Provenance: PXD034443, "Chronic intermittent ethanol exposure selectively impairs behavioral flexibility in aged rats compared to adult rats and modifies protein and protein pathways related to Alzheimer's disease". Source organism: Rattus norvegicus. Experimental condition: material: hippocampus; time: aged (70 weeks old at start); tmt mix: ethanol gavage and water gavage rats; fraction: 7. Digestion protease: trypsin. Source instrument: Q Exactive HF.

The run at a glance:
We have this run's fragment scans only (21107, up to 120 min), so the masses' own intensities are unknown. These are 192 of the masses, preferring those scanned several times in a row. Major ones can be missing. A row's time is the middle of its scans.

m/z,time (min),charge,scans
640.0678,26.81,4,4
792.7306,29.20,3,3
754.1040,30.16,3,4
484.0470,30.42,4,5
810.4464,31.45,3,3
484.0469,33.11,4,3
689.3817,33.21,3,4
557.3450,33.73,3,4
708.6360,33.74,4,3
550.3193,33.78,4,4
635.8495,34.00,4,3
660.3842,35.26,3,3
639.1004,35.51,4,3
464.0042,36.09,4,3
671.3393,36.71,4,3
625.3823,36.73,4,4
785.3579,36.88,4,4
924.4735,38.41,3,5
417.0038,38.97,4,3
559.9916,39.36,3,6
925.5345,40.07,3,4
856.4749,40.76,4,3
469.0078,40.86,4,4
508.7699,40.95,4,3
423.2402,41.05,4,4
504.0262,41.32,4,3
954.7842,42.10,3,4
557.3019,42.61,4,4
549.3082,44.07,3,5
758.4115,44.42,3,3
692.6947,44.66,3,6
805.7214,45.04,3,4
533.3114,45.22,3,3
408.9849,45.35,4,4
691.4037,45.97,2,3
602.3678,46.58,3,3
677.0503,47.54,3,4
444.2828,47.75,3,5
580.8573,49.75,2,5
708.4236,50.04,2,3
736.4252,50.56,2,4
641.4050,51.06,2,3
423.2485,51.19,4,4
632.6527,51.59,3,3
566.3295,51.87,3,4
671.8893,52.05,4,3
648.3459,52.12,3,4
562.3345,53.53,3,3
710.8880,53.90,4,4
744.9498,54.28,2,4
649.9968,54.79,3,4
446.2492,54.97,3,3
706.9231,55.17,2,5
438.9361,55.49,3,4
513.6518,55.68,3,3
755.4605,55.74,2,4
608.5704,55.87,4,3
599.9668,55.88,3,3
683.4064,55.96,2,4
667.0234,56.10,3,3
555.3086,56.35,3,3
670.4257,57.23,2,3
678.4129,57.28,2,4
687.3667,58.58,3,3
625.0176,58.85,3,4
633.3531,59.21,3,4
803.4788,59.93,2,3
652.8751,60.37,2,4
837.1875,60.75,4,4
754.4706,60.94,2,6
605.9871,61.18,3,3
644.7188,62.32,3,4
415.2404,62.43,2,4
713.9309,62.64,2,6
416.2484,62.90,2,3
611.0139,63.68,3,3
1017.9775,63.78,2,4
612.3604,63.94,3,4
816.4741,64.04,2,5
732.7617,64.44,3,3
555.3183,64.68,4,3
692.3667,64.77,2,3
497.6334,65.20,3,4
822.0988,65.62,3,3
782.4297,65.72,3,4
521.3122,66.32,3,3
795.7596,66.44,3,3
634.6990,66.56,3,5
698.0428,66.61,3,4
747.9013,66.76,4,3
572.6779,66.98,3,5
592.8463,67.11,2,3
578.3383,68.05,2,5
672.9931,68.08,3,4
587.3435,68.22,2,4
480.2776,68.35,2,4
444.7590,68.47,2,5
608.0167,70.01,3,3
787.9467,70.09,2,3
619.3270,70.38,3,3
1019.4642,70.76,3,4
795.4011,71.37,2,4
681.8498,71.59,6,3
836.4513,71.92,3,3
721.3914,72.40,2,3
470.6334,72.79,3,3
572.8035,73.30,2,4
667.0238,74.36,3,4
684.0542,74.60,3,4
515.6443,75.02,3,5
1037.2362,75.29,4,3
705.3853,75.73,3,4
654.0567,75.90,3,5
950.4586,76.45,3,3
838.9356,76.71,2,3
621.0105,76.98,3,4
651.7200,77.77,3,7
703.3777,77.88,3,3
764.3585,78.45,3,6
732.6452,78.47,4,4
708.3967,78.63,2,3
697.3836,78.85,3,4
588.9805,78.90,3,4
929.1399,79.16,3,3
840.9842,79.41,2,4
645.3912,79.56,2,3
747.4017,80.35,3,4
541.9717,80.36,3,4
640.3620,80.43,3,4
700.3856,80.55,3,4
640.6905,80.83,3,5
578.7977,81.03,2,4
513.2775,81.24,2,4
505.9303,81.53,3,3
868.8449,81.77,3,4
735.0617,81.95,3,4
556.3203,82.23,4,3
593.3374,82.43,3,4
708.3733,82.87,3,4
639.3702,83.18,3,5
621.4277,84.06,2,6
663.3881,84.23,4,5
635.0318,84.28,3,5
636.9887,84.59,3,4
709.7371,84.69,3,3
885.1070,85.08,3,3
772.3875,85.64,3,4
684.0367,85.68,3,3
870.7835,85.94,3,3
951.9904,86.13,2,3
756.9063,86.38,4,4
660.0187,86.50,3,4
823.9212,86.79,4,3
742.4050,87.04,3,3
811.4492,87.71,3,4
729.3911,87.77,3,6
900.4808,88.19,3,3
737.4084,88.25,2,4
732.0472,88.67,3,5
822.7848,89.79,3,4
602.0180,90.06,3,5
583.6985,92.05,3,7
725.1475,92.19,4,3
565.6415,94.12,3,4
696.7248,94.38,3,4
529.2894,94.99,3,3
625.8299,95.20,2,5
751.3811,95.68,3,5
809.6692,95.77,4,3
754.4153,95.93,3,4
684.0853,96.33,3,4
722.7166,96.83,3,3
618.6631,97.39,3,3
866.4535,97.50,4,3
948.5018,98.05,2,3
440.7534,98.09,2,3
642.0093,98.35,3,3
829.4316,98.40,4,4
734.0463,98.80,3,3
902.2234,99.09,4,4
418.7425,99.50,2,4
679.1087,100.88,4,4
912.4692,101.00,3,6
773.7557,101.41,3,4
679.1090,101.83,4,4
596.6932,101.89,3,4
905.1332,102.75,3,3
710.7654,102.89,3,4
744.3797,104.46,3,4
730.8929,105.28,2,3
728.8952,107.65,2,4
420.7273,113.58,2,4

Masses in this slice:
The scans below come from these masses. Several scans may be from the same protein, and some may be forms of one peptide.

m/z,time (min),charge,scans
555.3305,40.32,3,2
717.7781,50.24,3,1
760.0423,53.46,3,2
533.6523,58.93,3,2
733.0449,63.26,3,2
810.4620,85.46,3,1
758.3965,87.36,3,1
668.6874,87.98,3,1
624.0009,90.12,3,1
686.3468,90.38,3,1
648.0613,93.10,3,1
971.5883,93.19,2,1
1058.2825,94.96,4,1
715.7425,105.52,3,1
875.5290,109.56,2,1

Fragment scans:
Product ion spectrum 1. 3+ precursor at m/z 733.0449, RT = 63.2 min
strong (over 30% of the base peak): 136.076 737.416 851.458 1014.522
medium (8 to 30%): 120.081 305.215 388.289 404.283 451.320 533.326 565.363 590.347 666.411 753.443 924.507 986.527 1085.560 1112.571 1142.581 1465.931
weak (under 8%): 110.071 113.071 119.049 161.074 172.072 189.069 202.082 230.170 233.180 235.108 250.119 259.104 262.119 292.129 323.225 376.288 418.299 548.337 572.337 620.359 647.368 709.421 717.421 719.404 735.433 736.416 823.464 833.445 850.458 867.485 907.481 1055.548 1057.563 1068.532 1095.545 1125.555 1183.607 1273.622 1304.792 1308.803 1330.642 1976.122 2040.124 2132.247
Peaks accounted for:
451.320  y1 +K(+304.21)
565.363  y2 +N
666.411  y3 +T
753.443  y4 +S
867.485  y5 +N
924.507  y6 +G
1055.548  y7 +M
1112.571  y8 +G
1183.607  y9 +A
404.283  b1 +(+304.21)-V
533.326  b2 +E
590.347  b3 +G
737.416  b4 +F
851.458  b5 +N
1014.522  b6 +Y
1085.560  b7 +A
1142.581  b8 +G
1273.622  b9 +M
1330.642  b10 +G
548.337  y2-17
735.433  y4-18
736.416  y4-17
850.458  y5-17
907.481  y6-17
1095.545  y8-17
572.337  b3-18
719.404  b4-18
833.445  b5-18
1068.532  b7-17
1125.555  b8-17
376.288  a1
709.421  a4
823.464  a5
986.527  a6
1057.563  a7
161.074  int GM-28
172.072  int GN
189.069  int GM
202.082  int NS
235.108  int YA
259.104  int GNS
262.119  int FN
292.129  int YAG
120.081  imm. F
136.076  imm. Y
305.215  whole tag
First choice: (+304.21)-VEGFNYAGMGNSTNK(+304.21) [99%]
From: ATP-dependent RNA helicase A (Dhx9, A0A8I6ABZ7)

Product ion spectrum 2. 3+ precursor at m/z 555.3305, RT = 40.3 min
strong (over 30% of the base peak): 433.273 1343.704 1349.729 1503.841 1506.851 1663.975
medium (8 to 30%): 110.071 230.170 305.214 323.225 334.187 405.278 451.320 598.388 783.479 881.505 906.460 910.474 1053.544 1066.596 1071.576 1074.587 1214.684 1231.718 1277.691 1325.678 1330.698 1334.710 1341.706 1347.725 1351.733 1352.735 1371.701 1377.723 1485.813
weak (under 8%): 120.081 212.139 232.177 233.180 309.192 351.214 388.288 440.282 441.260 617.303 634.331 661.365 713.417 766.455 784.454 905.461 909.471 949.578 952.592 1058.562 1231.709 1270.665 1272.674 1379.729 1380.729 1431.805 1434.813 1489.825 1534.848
Peaks accounted for:
451.320  y1 +K(+304.21)
598.388  y2 +F
713.417  y3 +D
784.454  y4 +A
881.505  y5 +P
441.260  y5(2+)
1231.709  y8 +PPR
433.273  b1 +(+304.21)-Q
783.479  b4 +PPR
1066.596  b7 +PAD
1214.684  y8-17
766.455  b4-17
405.278  a1
1663.975  prec
120.081  imm. F
305.214  whole tag
First choice: (+304.21)-QPPRPADFK(+304.21) [99%]
From: Ras-related protein Rab-12 (Rab12, P35284)

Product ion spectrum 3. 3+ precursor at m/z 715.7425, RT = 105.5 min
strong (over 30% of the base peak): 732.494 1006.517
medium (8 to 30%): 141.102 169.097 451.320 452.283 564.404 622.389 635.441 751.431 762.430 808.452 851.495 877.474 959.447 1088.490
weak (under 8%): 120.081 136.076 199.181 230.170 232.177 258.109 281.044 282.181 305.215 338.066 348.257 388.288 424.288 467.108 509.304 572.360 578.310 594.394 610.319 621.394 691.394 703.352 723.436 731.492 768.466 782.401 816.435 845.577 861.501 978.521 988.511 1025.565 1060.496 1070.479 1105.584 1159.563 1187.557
Peaks accounted for:
451.320  y1 +K(+304.21)
564.404  y2 +L
635.441  y3 +A
732.494  y4 +P
845.577  y5 +I
452.283  b1 +(+304.21)-F
509.304  b2 +G
622.389  b3 +L
751.431  b4 +E
808.452  b5 +G
959.447  b6 +C(+47.98)
1088.490  b7 +E
1187.557  b8 +V
1070.479  b7-18
424.288  a1
594.394  a3
723.436  a4
1060.496  a7
1159.563  a8
141.102  int PA-28
169.097  int PA
281.044  int C(+47.98)E
282.181  int IPA
338.066  int EGC(+47.98)
467.108  int EGC(+47.98)E
120.081  imm. F
305.215  whole tag
First choice: (+304.21)-FGLEGC(+47.98)EVLIPALK(+304.21) [90%]
From: 2-oxoglutarate dehydrogenase complex component E1 (Ogdh, Q5XI78)

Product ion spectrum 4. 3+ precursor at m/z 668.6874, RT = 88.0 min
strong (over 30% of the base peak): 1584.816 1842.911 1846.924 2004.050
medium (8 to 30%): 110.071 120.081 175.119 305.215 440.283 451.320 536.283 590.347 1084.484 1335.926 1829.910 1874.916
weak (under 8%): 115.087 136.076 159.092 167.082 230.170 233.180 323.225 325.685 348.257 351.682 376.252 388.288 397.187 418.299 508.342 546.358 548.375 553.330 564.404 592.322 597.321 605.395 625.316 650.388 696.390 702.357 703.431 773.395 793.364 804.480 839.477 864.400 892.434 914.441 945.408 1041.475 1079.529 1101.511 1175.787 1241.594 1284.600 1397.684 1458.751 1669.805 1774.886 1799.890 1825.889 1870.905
Peaks accounted for:
175.119  y1 +R
1101.511  y9
1584.816  y14
590.347  b3 +(+304.21)-DAV
703.431  b4 +I
804.480  b5 +T
1084.484  y9-17
1284.600  y11-17
1397.684  y12-17
2004.050  prec
120.081  imm. F
305.215  whole tag
First choice: (+304.21)-DAVITVPAFFNQAER and a sodium ion in place of a proton (+21.982 Da), position not fixed by the fragments [90%]
From: Hypoxia up-regulated protein 1 (Hyou1, A0A8J8XLC6)

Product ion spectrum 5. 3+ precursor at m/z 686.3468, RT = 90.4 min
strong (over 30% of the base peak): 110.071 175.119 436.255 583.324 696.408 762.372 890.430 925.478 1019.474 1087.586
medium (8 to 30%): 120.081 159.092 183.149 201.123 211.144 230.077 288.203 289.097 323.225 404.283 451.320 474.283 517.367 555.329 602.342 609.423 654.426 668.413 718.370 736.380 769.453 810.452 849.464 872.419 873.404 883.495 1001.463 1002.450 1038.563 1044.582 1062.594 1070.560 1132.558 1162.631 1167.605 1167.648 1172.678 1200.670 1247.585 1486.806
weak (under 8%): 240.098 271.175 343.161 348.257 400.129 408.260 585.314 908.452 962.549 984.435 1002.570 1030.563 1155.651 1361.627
Peaks accounted for:
175.119  y1 +R
288.203  y2 +I
474.283  y3 +W
602.342  y4 +Q
762.372  y5 +C(+57.02)
890.430  y6 +Q
1019.474  y7 +E
1132.558  y8 +L
1247.585  y9 +D
1361.627  y10 +N
436.255  b1 +(+304.21)-M
583.324  b2 +F
696.408  b3 +I
810.452  b4 +N
925.478  b5 +D
1038.563  b6 +L
1167.605  b7 +E
271.175  y2-17
585.314  y4-17
873.404  y6-17
1001.463  y7-18
1002.450  y7-17
908.452  b5-17
408.260  a1
555.329  a2
668.413  a3
230.077  int ND
289.097  int QC(+57.02)
343.161  int IND
120.081  imm. F
159.092  imm. W
First choice: (+304.21)-MFINDLEQC(+57.02)QWIR [99%]
From: 2-oxoglutarate dehydrogenase complex component E1 (Ogdh, Q5XI78)

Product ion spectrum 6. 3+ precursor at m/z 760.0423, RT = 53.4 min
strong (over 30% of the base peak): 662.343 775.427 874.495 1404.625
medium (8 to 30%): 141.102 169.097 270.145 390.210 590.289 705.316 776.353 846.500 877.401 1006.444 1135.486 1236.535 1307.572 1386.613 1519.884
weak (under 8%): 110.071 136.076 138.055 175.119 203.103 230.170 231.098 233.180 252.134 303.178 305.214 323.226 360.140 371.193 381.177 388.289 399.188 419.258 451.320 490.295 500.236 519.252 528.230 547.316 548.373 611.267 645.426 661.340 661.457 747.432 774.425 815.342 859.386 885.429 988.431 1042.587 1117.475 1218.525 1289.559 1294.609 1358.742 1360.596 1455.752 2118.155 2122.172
Peaks accounted for:
175.119  y1 +R
303.178  y3 +GA
390.210  y4 +S
519.252  y5 +E
590.289  y6 +A
705.316  y7 +D
776.353  y8 +A
877.401  y9 +T
1006.444  y10 +E
1135.486  y11 +E
1236.535  y12 +T
1307.572  y13 +A
1404.625  y14 +P
419.258  b1 +(+304.21)-N
490.295  b2 +A
547.316  b3 +G
662.343  b4 +D
775.427  b5 +L
874.495  b6 +V
1042.587  b8 +PA
859.386  y9-18
988.431  y10-18
1117.475  y11-18
1218.525  y12-18
1289.559  y13-18
1386.613  y14-18
747.432  a5
846.500  a6
141.102  int PA-28
169.097  int PA
203.103  int TE-28
231.098  int TE
252.134  int PAT-18
270.145  int PAT
360.140  int TEE
399.188  int PATE
528.230  int PATEE
305.214  whole tag
First choice: (+304.21)-NAGDLVPATEETADAESGAR [99%]
From: CDKN2A-interacting protein (Cdkn2aip, Q5U2X0)

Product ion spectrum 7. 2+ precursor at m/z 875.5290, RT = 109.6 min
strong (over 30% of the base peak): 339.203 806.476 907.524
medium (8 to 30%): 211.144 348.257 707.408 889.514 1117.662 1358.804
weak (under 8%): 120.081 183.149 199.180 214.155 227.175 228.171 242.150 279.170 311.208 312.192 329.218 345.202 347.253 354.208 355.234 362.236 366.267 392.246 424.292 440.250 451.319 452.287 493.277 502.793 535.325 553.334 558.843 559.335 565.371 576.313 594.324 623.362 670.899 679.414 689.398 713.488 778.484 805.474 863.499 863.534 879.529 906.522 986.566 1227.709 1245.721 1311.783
Peaks accounted for:
279.170  y2 +LF
362.236  b1 +(+304.21)-G
493.277  b2 +M
594.324  b3 +T
707.408  b4 +L
806.476  b5 +V
907.524  b6 +T
1117.662  b8 +PL
1245.721  b9 +Q
1358.804  b10 +L
576.313  b3-18
689.398  b4-18
889.514  b6-18
986.566  b7-18
1227.709  b9-18
679.414  a4
778.484  a5
879.529  a6
183.149  int PL-28
199.180  int LL-28
211.144  int PL
214.155  int LQ-28
227.175  int LL
242.150  int LQ
312.192  int TPL
339.203  int PLQ
355.234  int LQL
440.250  int TPLQ
452.287  int PLQL
565.371  int PLQLL
120.081  imm. F
First choice: (+304.21)-GMTLVTPLQLLLF [99%]
From: ATP-dependent RNA helicase A (Dhx9, A0A8I6ABZ7)

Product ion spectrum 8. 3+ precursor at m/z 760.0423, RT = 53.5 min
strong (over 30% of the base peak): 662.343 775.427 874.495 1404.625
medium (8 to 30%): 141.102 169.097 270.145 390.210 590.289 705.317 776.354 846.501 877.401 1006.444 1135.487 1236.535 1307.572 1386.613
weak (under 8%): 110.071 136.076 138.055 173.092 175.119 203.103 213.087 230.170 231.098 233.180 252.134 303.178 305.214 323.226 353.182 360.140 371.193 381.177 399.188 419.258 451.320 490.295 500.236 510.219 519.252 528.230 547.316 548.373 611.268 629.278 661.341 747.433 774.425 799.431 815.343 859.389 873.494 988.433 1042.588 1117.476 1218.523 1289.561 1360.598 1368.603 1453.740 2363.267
The same precursor as scan 6 and at about the same time. Recurring here: that scan's y7, y8, y9, y10, y11, y12, y13 and y14.
Peaks accounted for:
175.119  y1 +R
303.178  y3 +GA
390.210  y4 +S
519.252  y5 +E
590.289  y6 +A
705.317  y7 +D
776.354  y8 +A
877.401  y9 +T
1006.444  y10 +E
1135.487  y11 +E
1236.535  y12 +T
1307.572  y13 +A
1404.625  y14 +P
419.258  b1 +(+304.21)-N
490.295  b2 +A
547.316  b3 +G
662.343  b4 +D
775.427  b5 +L
874.495  b6 +V
1042.588  b8 +PA
859.389  y9-18
988.433  y10-18
1117.476  y11-18
1218.523  y12-18
1289.561  y13-18
1386.613  y14-18
747.433  a5
846.501  a6
141.102  int PA-28
169.097  int PA
173.092  int AT
203.103  int TE-28
213.087  int TE-18
231.098  int TE
252.134  int PAT-18
270.145  int PAT
360.140  int TEE
399.188  int PATE
528.230  int PATEE
629.278  int PATEET
305.214  whole tag
First choice: (+304.21)-NAGDLVPATEETADAESGAR [99%]
From: CDKN2A-interacting protein (Cdkn2aip, Q5U2X0)

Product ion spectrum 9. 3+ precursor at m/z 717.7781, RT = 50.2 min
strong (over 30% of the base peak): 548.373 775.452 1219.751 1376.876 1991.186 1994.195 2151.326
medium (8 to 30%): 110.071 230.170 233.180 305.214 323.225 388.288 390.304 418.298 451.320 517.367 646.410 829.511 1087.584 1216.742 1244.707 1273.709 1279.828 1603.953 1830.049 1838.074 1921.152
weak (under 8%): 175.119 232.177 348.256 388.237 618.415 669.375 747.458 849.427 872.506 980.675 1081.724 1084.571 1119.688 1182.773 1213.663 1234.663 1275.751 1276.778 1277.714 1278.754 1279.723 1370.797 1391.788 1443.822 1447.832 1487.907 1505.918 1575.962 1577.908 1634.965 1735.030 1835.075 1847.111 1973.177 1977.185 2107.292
Peaks accounted for:
451.320  y1 +K(+304.21)
548.373  y2 +P
980.675  y3 +K(+304.21)
1081.724  y4 +T
1182.773  y5 +T
1279.828  y6 +P
1376.876  y7 +P
1505.918  y8 +E
1634.965  y9 +E
418.298  b1 +(+304.21)-L
517.367  b2 +V
646.410  b3 +E
775.452  b4 +E
872.506  b5 +P
1603.953  b9
1487.907  y8-18
390.304  a1
618.415  a3
747.458  a4
1575.962  a9
2151.326  prec
829.511  int PPTTK(+304.21)
305.214  whole tag
First choice: (+304.21)-LVEEPPTTK(+304.21)PK(+304.21) [99%]
From: Ras-related protein Rab (Rab32, A0ABK0LDU5)

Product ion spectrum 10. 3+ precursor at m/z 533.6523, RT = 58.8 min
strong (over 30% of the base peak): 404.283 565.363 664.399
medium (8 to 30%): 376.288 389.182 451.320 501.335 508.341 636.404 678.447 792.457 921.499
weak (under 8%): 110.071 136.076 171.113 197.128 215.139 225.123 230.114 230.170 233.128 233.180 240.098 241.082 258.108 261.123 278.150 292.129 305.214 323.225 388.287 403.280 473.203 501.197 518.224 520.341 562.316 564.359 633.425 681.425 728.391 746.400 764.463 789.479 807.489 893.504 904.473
Peaks accounted for:
451.320  y1 +K(+304.21)
508.341  y2 +G
565.363  y3 +G
678.447  y4 +L
807.489  y5 +E
404.283  b1 +(+304.21)-V
501.335  b2 +P
664.399  b3 +Y
792.457  b4 +Q
921.499  b5 +E
789.479  y5-18
904.473  b5-17
376.288  a1
636.404  a3
764.463  a4
893.504  a5
171.113  int LG
230.114  int QE-28
233.128  int PY-28
240.098  int QE-18
258.108  int QE
261.123  int PY
292.129  int YQ
389.182  int PYQ
518.224  int PYQE
136.076  imm. Y
305.214  whole tag
First choice: (+304.21)-VPYQELGGK(+304.21) [99%]
From: Synaptotagmin-2 (Syt2, P29101)

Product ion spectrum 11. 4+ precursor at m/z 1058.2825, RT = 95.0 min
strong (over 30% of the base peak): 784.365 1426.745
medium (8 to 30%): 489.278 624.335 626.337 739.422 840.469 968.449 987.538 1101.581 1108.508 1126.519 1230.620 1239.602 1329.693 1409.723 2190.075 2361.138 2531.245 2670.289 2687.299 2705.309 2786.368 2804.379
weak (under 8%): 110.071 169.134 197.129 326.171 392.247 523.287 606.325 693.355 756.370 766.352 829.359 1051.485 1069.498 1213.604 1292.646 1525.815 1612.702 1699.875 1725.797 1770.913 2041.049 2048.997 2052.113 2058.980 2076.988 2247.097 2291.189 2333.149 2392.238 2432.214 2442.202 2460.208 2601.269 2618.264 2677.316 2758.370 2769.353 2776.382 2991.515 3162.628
Peaks accounted for:
489.278  y5
626.337  y6 +H
739.422  y7 +I
840.469  y8 +T
987.538  y9 +F
1101.581  y10 +N
1230.620  y11 +E
1329.693  y12 +V
1426.745  y13 +P
1525.815  y14 +V
1699.875  y16 +SS
1770.913  y17 +A
2041.049  y20 +GNV
2291.189  y22 +HI
2392.238  y23 +T
2991.515  y28
392.247  b1 +(+304.21)-S
523.287  b2 +M
624.335  b3 +T
784.365  b4 +C(+57.02)
968.449  b6 +PS
1069.498  b7 +T
1126.519  b8 +G
1239.602  b9 +L
1612.702  b12 +EED
1725.797  b13 +I
2076.988  b16 +LTH
2190.075  b17 +I
2247.097  b18 +G
2361.138  b19 +N
2460.208  b20 +V
2531.245  b21 +A
2618.264  b22 +S
2705.309  b23 +S
2804.379  b24 +V
1213.604  y11-17
1409.723  y13-17
606.325  b3-18
766.352  b4-18
1051.485  b7-18
1108.508  b8-18
2058.980  b16-18
2442.202  b20-18
2601.269  b22-17
2687.299  b23-18
2786.368  b24-18
756.370  a4
2048.997  a16
2333.149  a19
2432.214  a20
2677.316  a23
2776.382  a24
169.134  int VP-28
197.129  int VP
326.171  int PVE
110.071  imm. H
First choice: (+304.21)-SMTC(+57.02)PSTGLEEDILTHIGNVASSVPVENFTIHGGLSR [99%]
From: 2-oxoglutarate dehydrogenase complex component E1 (Ogdh, Q5XI78)

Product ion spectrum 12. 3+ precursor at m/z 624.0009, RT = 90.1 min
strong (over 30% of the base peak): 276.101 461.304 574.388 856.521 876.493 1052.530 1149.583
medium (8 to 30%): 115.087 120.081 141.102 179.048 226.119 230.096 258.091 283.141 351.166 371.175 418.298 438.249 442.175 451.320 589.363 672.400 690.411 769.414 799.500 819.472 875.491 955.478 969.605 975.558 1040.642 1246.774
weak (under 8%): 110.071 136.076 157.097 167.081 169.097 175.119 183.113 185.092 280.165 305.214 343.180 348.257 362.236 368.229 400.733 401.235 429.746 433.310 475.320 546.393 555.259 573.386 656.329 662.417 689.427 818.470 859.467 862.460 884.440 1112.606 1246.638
Peaks accounted for:
179.048  y1 +C(+57.02)
276.101  y2 +P
362.236  b1 +(+304.21)-G
461.304  b2 +V
574.388  b3 +I
799.500  b5 +PQ
856.521  b6 +G
969.605  b7 +I
1040.642  b8 +A
258.091  y2-18
371.175  y3-18
433.310  a2
546.393  a3
283.141  int PQG
442.175  int PSPC(+57.02)
555.259  int PSPC(+57.02)I
305.214  whole tag
First choice: (+304.21)-GVIPQGIAPSPC(+57.02)IPC(+57.02) [99%]
From: Pleckstrin homology domain-containing family M member 2 (Plekhm2, D4A932)

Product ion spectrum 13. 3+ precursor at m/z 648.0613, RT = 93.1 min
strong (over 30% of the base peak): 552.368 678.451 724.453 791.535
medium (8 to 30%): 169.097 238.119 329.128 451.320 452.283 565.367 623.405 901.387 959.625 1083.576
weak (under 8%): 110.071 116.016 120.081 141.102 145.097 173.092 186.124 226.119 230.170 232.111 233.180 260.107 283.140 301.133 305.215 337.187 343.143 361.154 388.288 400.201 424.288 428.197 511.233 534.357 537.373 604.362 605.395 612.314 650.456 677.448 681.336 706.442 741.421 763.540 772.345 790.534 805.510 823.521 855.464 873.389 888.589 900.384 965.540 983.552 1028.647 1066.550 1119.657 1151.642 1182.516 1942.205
Peaks accounted for:
451.320  y1 +K(+304.21)
552.368  y2 +T
623.405  y3 +A
724.453  y4 +T
823.521  y5 +V
983.552  y6 +C(+57.02)
1151.642  y8 +PA
452.283  b1 +(+304.21)-F
565.367  b2 +L
678.451  b3 +L
791.535  b4 +L
888.589  b5 +P
959.625  b6 +A
1119.657  b7 +C(+57.02)
534.357  y2-18
605.395  y3-18
706.442  y4-18
805.510  y5-18
965.540  y6-18
424.288  a1
537.373  a2
650.456  a3
763.540  a4
141.102  int PA-28
145.097  int TA-28
169.097  int PA
173.092  int TA
232.111  int C(+57.02)V-28
260.107  int C(+57.02)V
329.128  int PAC(+57.02)
343.143  int C(+57.02)VT-18
361.154  int C(+57.02)VT
428.197  int PAC(+57.02)V
120.081  imm. F
305.215  whole tag
First choice: (+304.21)-FLLLPAC(+57.02)VTATK(+304.21) [99%]
From: GATOR1 complex protein DEPDC5 (Depdc5, A0A8I5YBC5)

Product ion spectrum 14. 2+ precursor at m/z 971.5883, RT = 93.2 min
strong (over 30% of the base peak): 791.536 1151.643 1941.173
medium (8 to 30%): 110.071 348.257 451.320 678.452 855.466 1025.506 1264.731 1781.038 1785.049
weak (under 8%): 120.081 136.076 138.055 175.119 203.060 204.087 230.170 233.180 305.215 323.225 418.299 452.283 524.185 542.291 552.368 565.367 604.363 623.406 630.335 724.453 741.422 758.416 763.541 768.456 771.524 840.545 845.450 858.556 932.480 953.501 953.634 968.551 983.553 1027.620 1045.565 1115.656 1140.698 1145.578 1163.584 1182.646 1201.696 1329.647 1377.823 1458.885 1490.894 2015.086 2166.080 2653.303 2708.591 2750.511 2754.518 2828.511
Same neutral mass as scan 13, in a different charge state and at about the same time. Shared peaks include scan 13's b3, b4, y1, y2, y3, y4, y6 and y8.
Peaks accounted for:
451.320  y1 +K(+304.21)
552.368  y2 +T
623.406  y3 +A
724.453  y4 +T
983.553  y6 +C(+57.02)V
1151.643  y8 +PA
1264.731  y9 +L
1377.823  y10 +L
1490.894  y11 +L
452.283  b1 +(+304.21)-F
565.367  b2 +L
678.452  b3 +L
791.536  b4 +L
763.541  a4
120.081  imm. F
305.215  whole tag
First choice: (+304.21)-FLLLPAC(+57.02)VTATK(+304.21) [99%]
From: GATOR1 complex protein DEPDC5 (Depdc5, A0A8I5YBC5)

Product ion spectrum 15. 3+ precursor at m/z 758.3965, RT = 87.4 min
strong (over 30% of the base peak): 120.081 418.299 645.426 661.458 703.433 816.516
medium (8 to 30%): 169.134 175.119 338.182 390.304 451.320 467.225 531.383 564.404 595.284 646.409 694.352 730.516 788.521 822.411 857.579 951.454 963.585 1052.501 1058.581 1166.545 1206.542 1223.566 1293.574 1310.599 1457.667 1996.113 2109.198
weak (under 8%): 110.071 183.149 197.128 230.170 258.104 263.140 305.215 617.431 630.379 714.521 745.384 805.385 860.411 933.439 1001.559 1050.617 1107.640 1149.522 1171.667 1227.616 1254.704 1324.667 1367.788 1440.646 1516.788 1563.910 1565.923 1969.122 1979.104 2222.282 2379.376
Peaks accounted for:
175.119  y1 +R
338.182  y2 +Y
467.225  y3 +E
595.284  y4 +Q
694.352  y5 +V
822.411  y6 +Q
951.454  y7 +E
1052.501  y8 +T
1166.545  y9 +N
1223.566  y10 +G
1310.599  y11 +S
1457.667  y12 +F
418.299  b1 +(+304.21)-I
531.383  b2 +L
646.409  b3 +D
703.433  b4 +G
816.516  b5 +I
963.585  b6 +F
1050.617  b7 +S
1107.640  b8 +G
805.385  y6-17
933.439  y7-18
1149.522  y9-17
1206.542  y10-17
1293.574  y11-17
1440.646  y12-17
390.304  a1
788.521  a5
120.081  imm. F
305.215  whole tag
First choice: (+304.21)-ILDGIFSGNTEQVQEYR [99%]
From: Phosphorylase b kinase regulatory subunit (Phka1, A0A096MJF7)

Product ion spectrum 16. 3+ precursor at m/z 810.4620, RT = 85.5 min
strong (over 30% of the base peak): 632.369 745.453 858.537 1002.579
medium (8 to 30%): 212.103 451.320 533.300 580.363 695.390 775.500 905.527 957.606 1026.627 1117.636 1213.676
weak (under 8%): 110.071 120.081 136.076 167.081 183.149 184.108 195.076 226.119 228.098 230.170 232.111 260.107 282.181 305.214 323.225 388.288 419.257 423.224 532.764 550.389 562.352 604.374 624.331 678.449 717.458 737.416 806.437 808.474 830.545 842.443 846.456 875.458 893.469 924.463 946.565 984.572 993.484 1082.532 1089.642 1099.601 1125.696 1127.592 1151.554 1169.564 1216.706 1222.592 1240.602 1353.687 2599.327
Peaks accounted for:
451.320  y1 +K(+304.21)
580.363  y2 +E
695.390  y3 +D
808.474  y4 +L
905.527  y5 +P
1002.579  y6 +P
1213.676  y8 +PN
419.257  b1 +(+304.21)-N
533.300  b2 +N
632.369  b3 +V
745.453  b4 +L
858.537  b5 +I
957.606  b6 +V
1117.636  b7 +C(+57.02)
1216.706  b8 +V
562.352  y2-18
984.572  y6-18
1099.601  y7-17
604.374  a3
717.458  a4
830.545  a5
1089.642  a7
184.108  int PN-28
212.103  int PN
232.111  int VC(+57.02)-28
260.107  int VC(+57.02)
423.224  int PPLD
305.214  whole tag
First choice: (+304.21)-NNVLIVC(+57.02)VPNPPLDEK(+304.21) [99%]
From: Nuclear pore complex protein Nup50 (Nup50, O08587)

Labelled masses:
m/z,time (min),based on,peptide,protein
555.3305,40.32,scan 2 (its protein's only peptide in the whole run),(+304.21)-QPPRPADFK(+304.21),Rab12 (rests on one peptide)
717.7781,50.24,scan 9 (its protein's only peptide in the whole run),(+304.21)-LVEEPPTTK(+304.21)PK(+304.21),Rab32 (rests on one peptide)
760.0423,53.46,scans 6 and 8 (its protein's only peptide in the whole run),(+304.21)-NAGDLVPATEETADAESGAR,Cdkn2aip (rests on one peptide)
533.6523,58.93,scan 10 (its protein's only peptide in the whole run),(+304.21)-VPYQELGGK(+304.21),Syt2 (rests on one peptide)
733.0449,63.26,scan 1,(+304.21)-VEGFNYAGMGNSTNK(+304.21),Dhx9
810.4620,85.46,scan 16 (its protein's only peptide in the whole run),(+304.21)-NNVLIVC(+57.02)VPNPPLDEK(+304.21),Nup50 (rests on one peptide)
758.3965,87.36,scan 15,(+304.21)-ILDGIFSGNTEQVQEYR,Phka1
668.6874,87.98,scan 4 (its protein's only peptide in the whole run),(+304.21)-DAVITVPAFFNQAER with a sodium ion in place of a proton (+21.982 Da); the site is not settled,Hyou1 (rests on one peptide)
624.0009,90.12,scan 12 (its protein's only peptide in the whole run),(+304.21)-GVIPQGIAPSPC(+57.02)IPC(+57.02),Plekhm2 (rests on one peptide)
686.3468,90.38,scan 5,(+304.21)-MFINDLEQC(+57.02)QWIR,Ogdh
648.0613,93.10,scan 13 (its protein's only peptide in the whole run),(+304.21)-FLLLPAC(+57.02)VTATK(+304.21),Depdc5 (rests on one peptide)
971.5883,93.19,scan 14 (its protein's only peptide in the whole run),(+304.21)-FLLLPAC(+57.02)VTATK(+304.21),Depdc5 (rests on one peptide)
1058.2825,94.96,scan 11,(+304.21)-SMTC(+57.02)PSTGLEEDILTHIGNVASSVPVENFTIHGGLSR,Ogdh
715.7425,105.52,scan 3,(+304.21)-FGLEGC(+47.98)EVLIPALK(+304.21),Ogdh
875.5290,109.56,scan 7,(+304.21)-GMTLVTPLQLLLF,Dhx9

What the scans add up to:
- Scans 1 and 7: 2 peptides of ATP-dependent RNA helicase A (Dhx9, A0A8I6ABZ7). These scans cover residues 40-54 and 1061-1073 of its 1392 residues.
- Scans 3, 5 and 11: 3 peptides of 2-oxoglutarate dehydrogenase complex component E1 (Ogdh, Q5XI78). These scans cover residues 223-235, 278-291 and 601-637 of its 1023 residues.